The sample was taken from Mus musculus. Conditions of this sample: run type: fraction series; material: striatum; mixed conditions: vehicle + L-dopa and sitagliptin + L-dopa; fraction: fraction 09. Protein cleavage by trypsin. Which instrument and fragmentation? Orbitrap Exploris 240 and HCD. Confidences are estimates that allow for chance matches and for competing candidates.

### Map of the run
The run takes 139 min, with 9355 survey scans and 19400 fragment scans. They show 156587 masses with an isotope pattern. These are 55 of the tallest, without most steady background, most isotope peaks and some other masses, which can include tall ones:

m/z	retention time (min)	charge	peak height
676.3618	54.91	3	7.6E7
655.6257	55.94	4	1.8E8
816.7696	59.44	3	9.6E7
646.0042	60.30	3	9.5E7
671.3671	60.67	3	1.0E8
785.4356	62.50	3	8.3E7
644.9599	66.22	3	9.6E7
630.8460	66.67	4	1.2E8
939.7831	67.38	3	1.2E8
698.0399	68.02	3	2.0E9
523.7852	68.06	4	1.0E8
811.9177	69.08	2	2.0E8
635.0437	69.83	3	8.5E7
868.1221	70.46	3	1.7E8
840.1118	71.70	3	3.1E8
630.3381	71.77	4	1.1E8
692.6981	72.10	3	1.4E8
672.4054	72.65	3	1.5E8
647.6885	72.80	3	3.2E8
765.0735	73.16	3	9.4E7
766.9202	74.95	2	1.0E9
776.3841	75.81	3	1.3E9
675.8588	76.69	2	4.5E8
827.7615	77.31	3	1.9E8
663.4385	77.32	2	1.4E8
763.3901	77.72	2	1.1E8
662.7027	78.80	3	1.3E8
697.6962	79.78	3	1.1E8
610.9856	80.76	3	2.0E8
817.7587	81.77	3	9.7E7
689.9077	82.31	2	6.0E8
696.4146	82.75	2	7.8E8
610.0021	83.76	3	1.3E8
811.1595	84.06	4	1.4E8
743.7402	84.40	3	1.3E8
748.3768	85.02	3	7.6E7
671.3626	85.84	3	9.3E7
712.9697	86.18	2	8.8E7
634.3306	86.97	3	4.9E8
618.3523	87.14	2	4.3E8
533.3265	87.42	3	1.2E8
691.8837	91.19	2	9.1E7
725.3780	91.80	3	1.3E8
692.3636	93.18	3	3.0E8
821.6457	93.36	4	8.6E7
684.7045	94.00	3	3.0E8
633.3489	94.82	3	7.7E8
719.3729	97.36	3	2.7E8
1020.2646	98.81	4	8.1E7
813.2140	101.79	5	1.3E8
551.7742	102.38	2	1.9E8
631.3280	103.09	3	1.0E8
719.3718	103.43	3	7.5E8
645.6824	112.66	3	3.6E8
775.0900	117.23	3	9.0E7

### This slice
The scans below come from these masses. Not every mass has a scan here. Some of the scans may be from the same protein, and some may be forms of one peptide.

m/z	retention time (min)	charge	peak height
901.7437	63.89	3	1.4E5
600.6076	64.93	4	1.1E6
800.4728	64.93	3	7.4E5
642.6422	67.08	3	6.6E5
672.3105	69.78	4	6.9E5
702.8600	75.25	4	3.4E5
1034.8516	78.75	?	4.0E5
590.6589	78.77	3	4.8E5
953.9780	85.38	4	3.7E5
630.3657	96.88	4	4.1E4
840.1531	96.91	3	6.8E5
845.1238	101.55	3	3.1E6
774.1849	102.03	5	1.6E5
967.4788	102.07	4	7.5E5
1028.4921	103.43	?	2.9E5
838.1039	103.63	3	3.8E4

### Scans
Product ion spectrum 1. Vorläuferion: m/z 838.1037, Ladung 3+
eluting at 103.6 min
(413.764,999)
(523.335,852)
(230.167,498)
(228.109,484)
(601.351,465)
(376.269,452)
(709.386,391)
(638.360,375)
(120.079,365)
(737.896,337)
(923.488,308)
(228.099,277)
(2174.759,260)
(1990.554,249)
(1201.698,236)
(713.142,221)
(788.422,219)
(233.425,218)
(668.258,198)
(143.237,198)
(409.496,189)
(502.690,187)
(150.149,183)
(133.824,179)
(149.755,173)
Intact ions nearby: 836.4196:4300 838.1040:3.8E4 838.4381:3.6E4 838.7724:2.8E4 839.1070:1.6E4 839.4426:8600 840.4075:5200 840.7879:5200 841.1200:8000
Possible peptides:
1) [TMT6plex]-VMK[TMT6plex]ELDENGDGEVDFK[TMT6plex] 0.90
Source protein: Protein S100-A1 (S100a1, P56565)
Interpreted peaks: y1 376.269; y2 523.335; y3 638.360; y6 923.488; b8(2+) 709.386; b9(2+) 737.896; immonium F 120.079; tag ion 230.167

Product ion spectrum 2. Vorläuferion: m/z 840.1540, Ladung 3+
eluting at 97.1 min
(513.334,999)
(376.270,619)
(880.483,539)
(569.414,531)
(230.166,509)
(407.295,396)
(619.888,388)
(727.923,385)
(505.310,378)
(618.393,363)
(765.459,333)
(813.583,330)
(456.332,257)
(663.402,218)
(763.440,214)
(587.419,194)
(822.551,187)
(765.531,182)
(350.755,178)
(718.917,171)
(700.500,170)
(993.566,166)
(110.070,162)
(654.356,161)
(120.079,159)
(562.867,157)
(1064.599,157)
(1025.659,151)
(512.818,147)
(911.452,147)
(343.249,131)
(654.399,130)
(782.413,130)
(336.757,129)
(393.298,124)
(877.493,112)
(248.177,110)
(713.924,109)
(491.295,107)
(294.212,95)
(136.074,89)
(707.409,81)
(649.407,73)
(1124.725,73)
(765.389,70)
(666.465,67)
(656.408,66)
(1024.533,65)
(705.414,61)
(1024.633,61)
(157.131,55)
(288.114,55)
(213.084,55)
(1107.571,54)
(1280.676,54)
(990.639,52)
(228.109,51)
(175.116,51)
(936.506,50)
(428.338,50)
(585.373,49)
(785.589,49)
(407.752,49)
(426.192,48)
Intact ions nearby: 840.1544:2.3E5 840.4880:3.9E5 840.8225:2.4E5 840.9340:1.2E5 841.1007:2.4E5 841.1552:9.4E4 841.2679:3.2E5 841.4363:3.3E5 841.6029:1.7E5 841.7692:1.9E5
Possible peptides:
1) [TMT6plex]-K[TMT6plex]LLPDVNSEAIDFLEK[TMT6plex] 0.99
Source protein: Mitogen-activated protein kinase 4 (Mapk4, Q6P5G0)
Interpreted peaks: y1 376.270; y2 505.310; y3 618.393; y4 765.459; y5 880.483; y6 993.566; y7 1064.599; y9 1280.676; b1 587.419; b1(2+) 294.212; b2 700.500; b2(2+) 350.755; b3 813.583; b3(2+) 407.295; b5 1025.659; b5(2+) 513.334; b6 1124.725; b6(2+) 562.867; b7(2+) 619.888; b8(2+) 663.402; b9(2+) 727.923; b10(2+) 763.440; b12(2+) 877.493; b8-18(2+) 654.399; b9-18(2+) 718.917; a3 785.589; internal PD 213.084; internal SEA 288.114; internal PDVN 426.192; immonium F 120.079; tag ion 230.166

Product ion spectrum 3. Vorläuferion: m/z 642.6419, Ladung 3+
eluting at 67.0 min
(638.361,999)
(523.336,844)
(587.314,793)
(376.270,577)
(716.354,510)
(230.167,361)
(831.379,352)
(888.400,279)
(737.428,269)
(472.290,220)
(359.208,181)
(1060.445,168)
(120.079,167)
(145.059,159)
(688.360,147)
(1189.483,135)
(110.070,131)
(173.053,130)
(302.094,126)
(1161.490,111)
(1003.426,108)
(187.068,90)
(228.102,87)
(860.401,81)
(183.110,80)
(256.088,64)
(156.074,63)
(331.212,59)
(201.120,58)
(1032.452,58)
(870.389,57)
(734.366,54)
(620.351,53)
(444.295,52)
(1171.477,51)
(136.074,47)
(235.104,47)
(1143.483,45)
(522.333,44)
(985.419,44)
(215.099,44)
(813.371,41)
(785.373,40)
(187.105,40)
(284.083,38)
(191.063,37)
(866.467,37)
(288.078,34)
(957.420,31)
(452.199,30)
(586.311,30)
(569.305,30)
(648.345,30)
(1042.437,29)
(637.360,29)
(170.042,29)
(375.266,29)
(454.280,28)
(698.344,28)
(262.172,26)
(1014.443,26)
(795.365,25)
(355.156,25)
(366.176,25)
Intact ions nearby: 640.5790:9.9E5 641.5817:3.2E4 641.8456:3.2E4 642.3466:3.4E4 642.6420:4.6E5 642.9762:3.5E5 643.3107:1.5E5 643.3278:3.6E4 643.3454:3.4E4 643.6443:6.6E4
Compared with scan 1, this peptide measures about 586.39 Da lighter. The peaks in common include scan 1's y1, y2 and y3.
Possible peptides:
1) [TMT6plex]-ELDEN[Deamidated]GDGEVDFK[TMT6plex] 0.99
Source protein: Protein S100-A1 (S100a1, P56565)
Interpreted peaks: y1 376.270; y2 523.336; y2(2+) 262.172; y3 638.361; y4 737.428; y5 866.467; b1 359.208; b2 472.290; b3 587.314; b4 716.354; b5 831.379; b6 888.400; b7 1003.426; b8 1060.445; b9 1189.483; y3-18 620.351; b2-18 454.280; b3-18 569.305; b4-18 698.344; b5-18 813.371; b6-18 870.389; b7-18 985.419; b8-18 1042.437; b9-18 1171.477; a1 331.212; a2 444.295; a4 688.360; a6 860.401; a8 1032.452; a9 1161.490; internal N[Deamidated]G-28 145.059; internal N[Deamidated]G 173.053; internal GE 187.068; internal VD-28 187.105; internal VD 215.099; internal EN[Deamidated]G-18 284.083; internal N[Deamidated]GD 288.078; internal EN[Deamidated]G 302.094; immonium F 120.079; tag ion 230.167

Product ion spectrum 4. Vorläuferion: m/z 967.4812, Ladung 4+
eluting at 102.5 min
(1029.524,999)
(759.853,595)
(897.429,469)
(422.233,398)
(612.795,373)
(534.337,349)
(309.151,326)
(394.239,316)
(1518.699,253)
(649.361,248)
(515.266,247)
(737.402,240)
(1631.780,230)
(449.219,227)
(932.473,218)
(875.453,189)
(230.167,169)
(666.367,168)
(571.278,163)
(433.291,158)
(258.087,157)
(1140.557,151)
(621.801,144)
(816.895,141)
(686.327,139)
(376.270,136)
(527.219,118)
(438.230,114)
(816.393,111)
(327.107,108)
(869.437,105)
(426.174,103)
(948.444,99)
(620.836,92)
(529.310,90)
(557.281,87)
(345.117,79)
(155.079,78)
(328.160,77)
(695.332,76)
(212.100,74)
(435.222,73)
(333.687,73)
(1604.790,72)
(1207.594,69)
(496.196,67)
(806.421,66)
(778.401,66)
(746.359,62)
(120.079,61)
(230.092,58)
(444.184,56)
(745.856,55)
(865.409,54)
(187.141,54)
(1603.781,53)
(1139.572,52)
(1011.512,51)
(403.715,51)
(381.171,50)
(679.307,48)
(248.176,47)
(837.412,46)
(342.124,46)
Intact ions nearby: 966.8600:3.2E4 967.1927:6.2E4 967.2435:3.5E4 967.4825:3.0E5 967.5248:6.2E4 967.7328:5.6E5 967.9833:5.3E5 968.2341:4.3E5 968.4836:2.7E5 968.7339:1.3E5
Possible peptides:
1) [TMT6plex]-LGEHAC[Carbamidomethyl]PFTFEIPPNLPC[Carbamidomethyl]SVTLQPGPEDTGK[TMT6plex] 0.99
Source protein: Beta-arrestin-1 (Arrb1, Q8BWG8)
Interpreted peaks: y1 376.270; y2 433.291; y3 534.337; y4 649.361; y5 778.401; y6 875.453; y6(2+) 438.230; y7 932.473; y8 1029.524; y8(2+) 515.266; b3 529.310; b4 666.367; b4(2+) 333.687; b5 737.402; b6 897.429; b6(2+) 449.219; b8(2+) 571.278; b9(2+) 621.801; b10(2+) 695.332; b11 1518.699; b11(2+) 759.853; b12 1631.780; b12(2+) 816.393; y8-18 1011.512; y9-18 1139.572; y9-17 1140.557; b9-18(2+) 612.795; b10-18(2+) 686.327; a6 869.437; a12 1603.781; internal PG 155.079; internal PN 212.100; internal C[Carbamidomethyl]P-28 230.092; internal C[Carbamidomethyl]P 258.087; internal PPN 309.151; internal PC[Carbamidomethyl]S-18 327.107; internal PED 342.124; internal PC[Carbamidomethyl]S 345.117; internal PGPE 381.171; internal IPPN 422.233; internal PC[Carbamidomethyl]SV 444.184; internal PGPED 496.196; immonium F 120.079; tag ion 230.167; b12(2+)+i 816.895; a12+i 1604.790

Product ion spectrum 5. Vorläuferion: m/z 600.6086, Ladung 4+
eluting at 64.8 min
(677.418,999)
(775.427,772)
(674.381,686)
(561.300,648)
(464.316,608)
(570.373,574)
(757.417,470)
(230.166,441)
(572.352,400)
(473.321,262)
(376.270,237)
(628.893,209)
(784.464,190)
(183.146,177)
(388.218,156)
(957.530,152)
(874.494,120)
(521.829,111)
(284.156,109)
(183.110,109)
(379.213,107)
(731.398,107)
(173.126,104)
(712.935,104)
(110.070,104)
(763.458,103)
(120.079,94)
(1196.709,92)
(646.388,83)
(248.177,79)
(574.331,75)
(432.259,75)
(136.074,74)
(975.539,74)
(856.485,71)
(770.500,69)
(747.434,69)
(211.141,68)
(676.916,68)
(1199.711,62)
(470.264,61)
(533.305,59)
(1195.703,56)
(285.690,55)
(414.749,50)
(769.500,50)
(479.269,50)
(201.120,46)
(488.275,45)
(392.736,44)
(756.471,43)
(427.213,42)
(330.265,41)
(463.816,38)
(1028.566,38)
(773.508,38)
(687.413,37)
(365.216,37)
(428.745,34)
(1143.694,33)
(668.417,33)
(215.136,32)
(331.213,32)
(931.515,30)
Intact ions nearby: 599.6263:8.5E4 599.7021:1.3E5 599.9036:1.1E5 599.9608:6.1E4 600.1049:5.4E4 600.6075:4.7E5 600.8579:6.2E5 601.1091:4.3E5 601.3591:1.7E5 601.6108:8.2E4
Possible peptides:
1) [TMT6plex]-TTELTVTAPLTDK[TMT6plex]PPK[TMT6plex] 0.99
Source protein: Interleukin-1 receptor accessory protein-like 1 (Il1rapl1, P59823)
Interpreted peaks: y1 376.270; y2 473.321; y3 570.373; y3(2+) 285.690; y4(2+) 464.316; y5(2+) 521.829; y6 1143.694; y6(2+) 572.352; y7(2+) 628.893; y8(2+) 677.418; y9(2+) 712.935; y10(2+) 763.458; b1 331.213; b2 432.259; b3 561.300; b4 674.381; b5 775.427; b6 874.494; b7 975.539; y8-18(2+) 668.417; b5-18 757.417; b6-18 856.485; b7-18 957.530; b8-18 1028.566; a3 533.305; a4 646.388; a5 747.434; internal TV-28 173.126; internal TV-18 183.110; internal PL-28 183.146; internal TV 201.120; internal PL 211.141; internal LT 215.136; internal PLTD 427.213; internal TDK[TMT6plex] 574.331; internal LTDK[TMT6plex] 687.413; internal PLTDK[TMT6plex] 784.464; tag ion 230.166

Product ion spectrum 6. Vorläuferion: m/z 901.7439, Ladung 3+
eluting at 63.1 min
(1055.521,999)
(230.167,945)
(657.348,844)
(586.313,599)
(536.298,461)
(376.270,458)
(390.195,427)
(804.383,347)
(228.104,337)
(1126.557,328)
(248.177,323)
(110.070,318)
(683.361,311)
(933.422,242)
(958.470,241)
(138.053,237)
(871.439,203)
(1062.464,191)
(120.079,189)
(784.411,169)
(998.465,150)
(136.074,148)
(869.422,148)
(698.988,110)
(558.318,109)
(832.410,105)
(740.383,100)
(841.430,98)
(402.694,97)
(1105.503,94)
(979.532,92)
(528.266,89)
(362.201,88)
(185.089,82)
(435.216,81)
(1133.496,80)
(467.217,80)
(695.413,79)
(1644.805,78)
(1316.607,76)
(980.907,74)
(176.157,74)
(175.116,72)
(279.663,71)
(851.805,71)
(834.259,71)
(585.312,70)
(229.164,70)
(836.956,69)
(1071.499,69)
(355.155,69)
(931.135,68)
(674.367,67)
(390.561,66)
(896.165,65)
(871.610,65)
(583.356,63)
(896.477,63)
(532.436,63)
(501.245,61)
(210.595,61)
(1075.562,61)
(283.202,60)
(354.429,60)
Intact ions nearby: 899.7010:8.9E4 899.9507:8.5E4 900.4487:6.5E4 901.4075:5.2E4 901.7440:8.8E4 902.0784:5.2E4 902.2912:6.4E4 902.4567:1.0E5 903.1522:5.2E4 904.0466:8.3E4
Possible peptides:
1) [TMT6plex]-C[Carbamidomethyl]PVAM[Oxidation]EEADDNVAPSSTFC[Carbamidomethyl]K[TMT6plex] via the M+1 peak 0.98
Source protein: Beta-arrestin-1 (Arrb1, Q8BWG8)
Interpreted peaks: y1 376.270; y2 536.298; y3 683.361; y4 784.411; y5 871.439; y6 958.470; y7 1055.521; y7(2+) 528.266; y8 1126.557; b1 390.195; b3 586.313; b4 657.348; b5 804.383; b6 933.422; b7 1062.464; b8 1133.496; b5-64 740.383; b6-64 869.422; b7-64 998.465; a1 362.201; a3 558.318; a8 1105.503; internal PS 185.089; immonium F 120.079; tag ion 230.167

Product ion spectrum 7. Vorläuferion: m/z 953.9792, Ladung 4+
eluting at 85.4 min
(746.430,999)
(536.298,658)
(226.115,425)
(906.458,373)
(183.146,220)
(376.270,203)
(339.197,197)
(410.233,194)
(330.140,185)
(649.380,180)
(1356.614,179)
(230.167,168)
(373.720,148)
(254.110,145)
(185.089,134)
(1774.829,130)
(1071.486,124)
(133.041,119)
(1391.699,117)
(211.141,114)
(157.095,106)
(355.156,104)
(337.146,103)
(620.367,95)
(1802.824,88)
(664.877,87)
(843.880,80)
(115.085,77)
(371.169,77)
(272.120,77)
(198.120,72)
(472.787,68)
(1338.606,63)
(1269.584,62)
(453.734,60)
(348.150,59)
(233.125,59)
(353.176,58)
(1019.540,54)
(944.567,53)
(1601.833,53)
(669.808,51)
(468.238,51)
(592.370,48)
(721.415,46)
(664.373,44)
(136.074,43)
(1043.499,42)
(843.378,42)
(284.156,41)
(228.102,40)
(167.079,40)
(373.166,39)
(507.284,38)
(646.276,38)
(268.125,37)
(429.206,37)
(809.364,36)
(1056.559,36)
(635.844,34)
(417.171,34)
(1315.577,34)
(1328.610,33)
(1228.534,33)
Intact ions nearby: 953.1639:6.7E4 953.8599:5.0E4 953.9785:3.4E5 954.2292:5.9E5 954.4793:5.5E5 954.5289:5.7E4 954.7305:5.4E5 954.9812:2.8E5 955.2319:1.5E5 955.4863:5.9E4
Possible peptides:
1) SPSVSPDRGSTPTSPYSVPQIAPLPSSTLC[Carbamidomethyl]PIC[Carbamidomethyl]K[TMT6plex] 0.90
Source protein: Protein bassoon (Bsn, O88737)
Interpreted peaks: y1 376.270; y2 536.298; y3 649.380; y4 746.430; y4(2+) 373.720; y5 906.458; y5(2+) 453.734; y6 1019.540; y10 1391.699; y12 1601.833; b2 185.089; b3 272.120; b11 1071.486; b13 1269.584; b14 1356.614; b18 1802.824; b2-18 167.079; b3-18 254.110; b4-18 353.176; b8-17 809.364; b14-18 1338.606; b14-18(2+) 669.808; b17-18(2+) 843.378; a2 157.095; a11 1043.499; a18 1774.829; internal PL-28 183.146; internal PQ-28 198.120; internal PL 211.141; internal PQ 226.115; internal PSV 284.156; internal SPY-18 330.140; internal PQI 339.197; internal SPY 348.150; internal LC[Carbamidomethyl]P 371.169; internal PSST 373.166; internal PQIA 410.233; internal PSVSP 468.238; internal PQIAP 507.284; internal PQIAPL 620.367; internal PSSTLC[Carbamidomethyl] 646.276; immonium C(cam) 133.041; immonium Y 136.074; tag ion 230.167; b17-18(2+)+i 843.880

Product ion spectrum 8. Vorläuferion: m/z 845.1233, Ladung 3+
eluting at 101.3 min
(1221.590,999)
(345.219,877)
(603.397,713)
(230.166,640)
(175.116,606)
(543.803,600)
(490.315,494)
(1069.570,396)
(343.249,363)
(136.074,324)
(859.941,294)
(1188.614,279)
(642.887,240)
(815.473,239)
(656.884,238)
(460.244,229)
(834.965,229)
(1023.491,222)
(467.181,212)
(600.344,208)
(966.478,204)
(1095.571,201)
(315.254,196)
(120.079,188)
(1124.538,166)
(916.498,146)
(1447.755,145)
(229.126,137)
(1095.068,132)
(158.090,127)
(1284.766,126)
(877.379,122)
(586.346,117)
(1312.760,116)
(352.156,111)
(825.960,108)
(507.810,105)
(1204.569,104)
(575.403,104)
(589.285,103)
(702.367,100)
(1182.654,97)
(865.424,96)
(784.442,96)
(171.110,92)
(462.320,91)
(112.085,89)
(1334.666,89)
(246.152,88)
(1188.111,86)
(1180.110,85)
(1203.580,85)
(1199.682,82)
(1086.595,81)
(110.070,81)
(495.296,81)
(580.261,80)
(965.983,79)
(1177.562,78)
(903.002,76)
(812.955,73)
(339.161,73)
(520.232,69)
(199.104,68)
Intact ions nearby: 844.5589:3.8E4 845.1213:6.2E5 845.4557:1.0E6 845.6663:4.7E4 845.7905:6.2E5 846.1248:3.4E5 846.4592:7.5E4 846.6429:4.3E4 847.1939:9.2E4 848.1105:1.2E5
Possible peptides:
1) [TMT6plex]-LFIPDRDLIPTGTYIEDVAR 0.99
Source protein: a variant or close relative of Interleukin-1 receptor accessory protein-like 1 (Il1rapl1, P59823)
Interpreted peaks: y1 175.116; y2 246.152; y3 345.219; y4 460.244; y5 589.285; y6 702.367; y7 865.424; y8 966.478; y9 1023.491; y10 1124.538; y11 1221.590; y12 1334.666; y13 1447.755; y15(2+) 859.941; y17(2+) 965.983; b1 343.249; b2 490.315; b3 603.397; b5 815.473; b7 1086.595; b7(2+) 543.803; b8 1199.682; b8(2+) 600.344; b9 1312.760; b9(2+) 656.884; b12(2+) 784.442; b13(2+) 834.965; b14(2+) 916.498; b17(2+) 1095.068; y1-17 158.090; y2-17 229.126; y11-18 1203.580; y11-17 1204.569; b7-17 1069.570; b8-17 1182.654; b13-18(2+) 825.960; a1 315.254; a2 462.320; a3 575.403; a9 1284.766; internal VA 171.110; internal PT 199.104; internal PTGTY 520.232; immonium R-17 112.085; immonium F 120.079; immonium Y 136.074; tag ion 230.166; b17(2+)+i 1095.571

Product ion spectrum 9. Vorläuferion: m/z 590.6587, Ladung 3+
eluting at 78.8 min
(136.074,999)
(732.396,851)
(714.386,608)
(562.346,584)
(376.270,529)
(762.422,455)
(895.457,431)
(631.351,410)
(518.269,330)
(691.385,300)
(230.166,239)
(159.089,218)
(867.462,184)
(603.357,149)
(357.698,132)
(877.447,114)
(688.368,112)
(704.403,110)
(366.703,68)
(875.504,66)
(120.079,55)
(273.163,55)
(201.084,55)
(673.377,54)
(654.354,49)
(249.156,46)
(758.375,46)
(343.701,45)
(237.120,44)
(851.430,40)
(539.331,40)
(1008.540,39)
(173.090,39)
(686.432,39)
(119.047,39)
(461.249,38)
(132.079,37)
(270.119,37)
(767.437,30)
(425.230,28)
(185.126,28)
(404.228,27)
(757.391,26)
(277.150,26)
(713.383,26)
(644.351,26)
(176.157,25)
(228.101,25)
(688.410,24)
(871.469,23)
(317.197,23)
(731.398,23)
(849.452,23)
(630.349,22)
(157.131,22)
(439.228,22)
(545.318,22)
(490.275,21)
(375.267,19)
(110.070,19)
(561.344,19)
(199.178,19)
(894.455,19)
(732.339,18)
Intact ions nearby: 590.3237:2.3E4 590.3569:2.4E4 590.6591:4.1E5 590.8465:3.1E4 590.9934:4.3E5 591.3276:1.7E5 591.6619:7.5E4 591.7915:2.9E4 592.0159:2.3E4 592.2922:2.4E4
Possible peptides:
1) [TMT6plex]-SSGGLTYIAEWK[TMT6plex] 0.99
Source protein: Mannosyl-oligosaccharide 1,2-alpha-mannosidase IA (Man1a1, P45700)
Interpreted peaks: y1 376.270; y2 562.346; y3 691.385; y4 762.422; y5 875.504; b1 317.197; b2 404.228; b3 461.249; b4 518.269; b5 631.351; b6 732.396; b7 895.457; b8 1008.540; y2-17 545.318; y2-17(2+) 273.163; y3-18 673.377; b6-18 714.386; b7-18 877.447; a4 490.275; a5 603.357; a6 704.403; a7 867.462; internal IA-28 157.131; internal AE-28 173.090; internal IA 185.126; internal AE 201.084; internal YI-28 249.156; internal YI 277.150; immonium Y 136.074; immonium W 159.089; tag ion 230.166

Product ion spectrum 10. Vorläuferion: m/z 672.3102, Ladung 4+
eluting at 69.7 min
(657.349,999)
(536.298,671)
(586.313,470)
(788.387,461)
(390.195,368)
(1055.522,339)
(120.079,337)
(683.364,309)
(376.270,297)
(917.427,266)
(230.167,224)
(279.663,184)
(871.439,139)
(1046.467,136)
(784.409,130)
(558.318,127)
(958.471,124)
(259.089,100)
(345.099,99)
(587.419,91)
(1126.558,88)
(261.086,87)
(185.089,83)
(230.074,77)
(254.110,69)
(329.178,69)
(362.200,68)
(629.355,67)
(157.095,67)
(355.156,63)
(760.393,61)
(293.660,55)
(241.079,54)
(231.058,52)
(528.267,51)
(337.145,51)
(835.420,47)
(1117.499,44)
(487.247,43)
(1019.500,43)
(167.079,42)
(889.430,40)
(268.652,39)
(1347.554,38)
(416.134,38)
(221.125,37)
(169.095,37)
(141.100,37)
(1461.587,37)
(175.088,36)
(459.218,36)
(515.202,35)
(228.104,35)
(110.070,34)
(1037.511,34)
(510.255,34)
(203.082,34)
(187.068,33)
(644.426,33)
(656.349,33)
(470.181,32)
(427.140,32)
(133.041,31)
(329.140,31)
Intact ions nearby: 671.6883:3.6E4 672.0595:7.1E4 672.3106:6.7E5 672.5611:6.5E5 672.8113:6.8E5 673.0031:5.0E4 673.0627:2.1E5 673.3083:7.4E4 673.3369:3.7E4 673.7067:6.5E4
Possible peptides:
1) [TMT6plex]-C[Carbamidomethyl]PVAMEEADDNVAPSSTFC[Carbamidomethyl]K[TMT6plex] 0.99
Source protein: Beta-arrestin-1 (Arrb1, Q8BWG8)
Interpreted peaks: y1 376.270; y2 536.298; y2(2+) 268.652; y3 683.364; y4 784.409; y5 871.439; y6 958.471; y7 1055.522; y7(2+) 528.267; y8 1126.558; b1 390.195; b2 487.247; b3 586.313; b4 657.349; b5 788.387; b6 917.427; b7 1046.467; b8 1117.499; b10 1347.554; b11 1461.587; y7-18 1037.511; a1 362.200; a3 558.318; a4 629.355; a5 760.393; a6 889.430; internal AP-28 141.100; internal PS-28 157.095; internal PS-18 167.079; internal AP 169.095; internal AM-28 175.088; internal PS 185.089; internal AD 187.068; internal AM 203.082; internal DN 230.074; internal DD 231.058; internal EE-18 241.079; internal EE 259.089; internal ME 261.086; internal DNV 329.140; internal DDN 345.099; internal ADDN 416.134; immonium F 120.079; immonium C(cam) 133.041; tag ion 230.167

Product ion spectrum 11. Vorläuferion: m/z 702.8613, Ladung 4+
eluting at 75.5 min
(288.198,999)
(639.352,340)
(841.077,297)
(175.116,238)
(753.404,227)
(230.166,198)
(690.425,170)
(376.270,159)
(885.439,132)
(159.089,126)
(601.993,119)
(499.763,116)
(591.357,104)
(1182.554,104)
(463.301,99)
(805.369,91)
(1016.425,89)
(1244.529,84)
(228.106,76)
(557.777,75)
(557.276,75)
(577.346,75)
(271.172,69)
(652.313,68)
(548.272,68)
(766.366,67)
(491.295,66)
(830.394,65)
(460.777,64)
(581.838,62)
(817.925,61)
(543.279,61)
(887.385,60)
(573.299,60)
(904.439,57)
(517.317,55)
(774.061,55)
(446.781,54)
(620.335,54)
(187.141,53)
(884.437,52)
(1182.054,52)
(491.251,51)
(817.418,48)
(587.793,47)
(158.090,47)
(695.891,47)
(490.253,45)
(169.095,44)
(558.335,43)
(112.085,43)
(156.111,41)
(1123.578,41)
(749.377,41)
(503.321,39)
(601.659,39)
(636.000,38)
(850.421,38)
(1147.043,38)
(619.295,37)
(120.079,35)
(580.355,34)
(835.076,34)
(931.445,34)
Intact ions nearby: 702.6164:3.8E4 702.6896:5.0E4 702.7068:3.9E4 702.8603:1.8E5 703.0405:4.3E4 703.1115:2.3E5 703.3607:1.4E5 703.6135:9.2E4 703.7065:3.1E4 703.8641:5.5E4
Possible peptides:
1) [TMT6plex]-GEK[TMT6plex]FIEDLDENRVWESDIR 0.99
Source protein: Interleukin-1 receptor accessory protein-like 1 (Il1rapl1, P59823)
Interpreted peaks: y1 175.116; y2 288.198; y4 490.253; y5 619.295; y6 805.369; y7 904.439; y9(2+) 587.793; y10(2+) 652.313; y12(2+) 766.366; b4(2+) 460.777; b5(2+) 517.317; b6(2+) 581.838; b7(2+) 639.352; b8(2+) 695.891; b9(2+) 753.404; b10(2+) 817.925; b17(3+) 841.077; y1-17 158.090; y2-17 271.172; immonium R-17 112.085; immonium F 120.079; immonium W 159.089; tag ion 230.166

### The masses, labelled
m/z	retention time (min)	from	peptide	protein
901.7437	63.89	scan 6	[TMT6plex]-C[Carbamidomethyl]PVAM[Oxidation]EEADDNVAPSSTFC[Carbamidomethyl]K[TMT6plex] via the M+1 peak	Arrb1
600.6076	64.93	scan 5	[TMT6plex]-TTELTVTAPLTDK[TMT6plex]PPK[TMT6plex]	Il1rapl1
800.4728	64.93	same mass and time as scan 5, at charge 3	[TMT6plex]-TTELTVTAPLTDK[TMT6plex]PPK[TMT6plex]	Il1rapl1
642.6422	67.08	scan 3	[TMT6plex]-ELDEN[Deamidated]GDGEVDFK[TMT6plex]	S100a1
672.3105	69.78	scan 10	[TMT6plex]-C[Carbamidomethyl]PVAMEEADDNVAPSSTFC[Carbamidomethyl]K[TMT6plex]	Arrb1
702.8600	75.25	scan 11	[TMT6plex]-GEK[TMT6plex]FIEDLDENRVWESDIR	Il1rapl1
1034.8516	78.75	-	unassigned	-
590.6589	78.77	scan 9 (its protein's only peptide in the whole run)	[TMT6plex]-SSGGLTYIAEWK[TMT6plex]	Man1a1 (rests on one peptide)
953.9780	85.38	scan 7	SPSVSPDRGSTPTSPYSVPQIAPLPSSTLC[Carbamidomethyl]PIC[Carbamidomethyl]K[TMT6plex]	Bsn
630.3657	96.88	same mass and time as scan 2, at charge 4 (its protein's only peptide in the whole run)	[TMT6plex]-K[TMT6plex]LLPDVNSEAIDFLEK[TMT6plex]	Mapk4 (rests on one peptide)
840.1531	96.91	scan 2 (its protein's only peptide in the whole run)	[TMT6plex]-K[TMT6plex]LLPDVNSEAIDFLEK[TMT6plex]	Mapk4 (rests on one peptide)
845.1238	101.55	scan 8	[TMT6plex]-LFIPDRDLIPTGTYIEDVAR	a variant or close relative of Il1rapl1
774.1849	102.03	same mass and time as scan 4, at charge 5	[TMT6plex]-LGEHAC[Carbamidomethyl]PFTFEIPPNLPC[Carbamidomethyl]SVTLQPGPEDTGK[TMT6plex]	Arrb1
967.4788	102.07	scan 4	[TMT6plex]-LGEHAC[Carbamidomethyl]PFTFEIPPNLPC[Carbamidomethyl]SVTLQPGPEDTGK[TMT6plex]	Arrb1
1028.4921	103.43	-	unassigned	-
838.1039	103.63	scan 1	[TMT6plex]-VMK[TMT6plex]ELDENGDGEVDFK[TMT6plex]	S100a1

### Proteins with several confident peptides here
- Scans 1 and 3: 2 peptides of Protein S100-A1 (S100a1, P56565). These scans cover residues 58-73 of its 94 residues.
- Scans 4, 6 and 10: 2 peptides of Beta-arrestin-1 (Arrb1, Q8BWG8). These scans cover residues 108-138 and 251-270 of its 418 residues.
- Scans 5, 8 and 11: 3 peptides of Interleukin-1 receptor accessory protein-like 1 (Il1rapl1, P59823) or of its close relatives.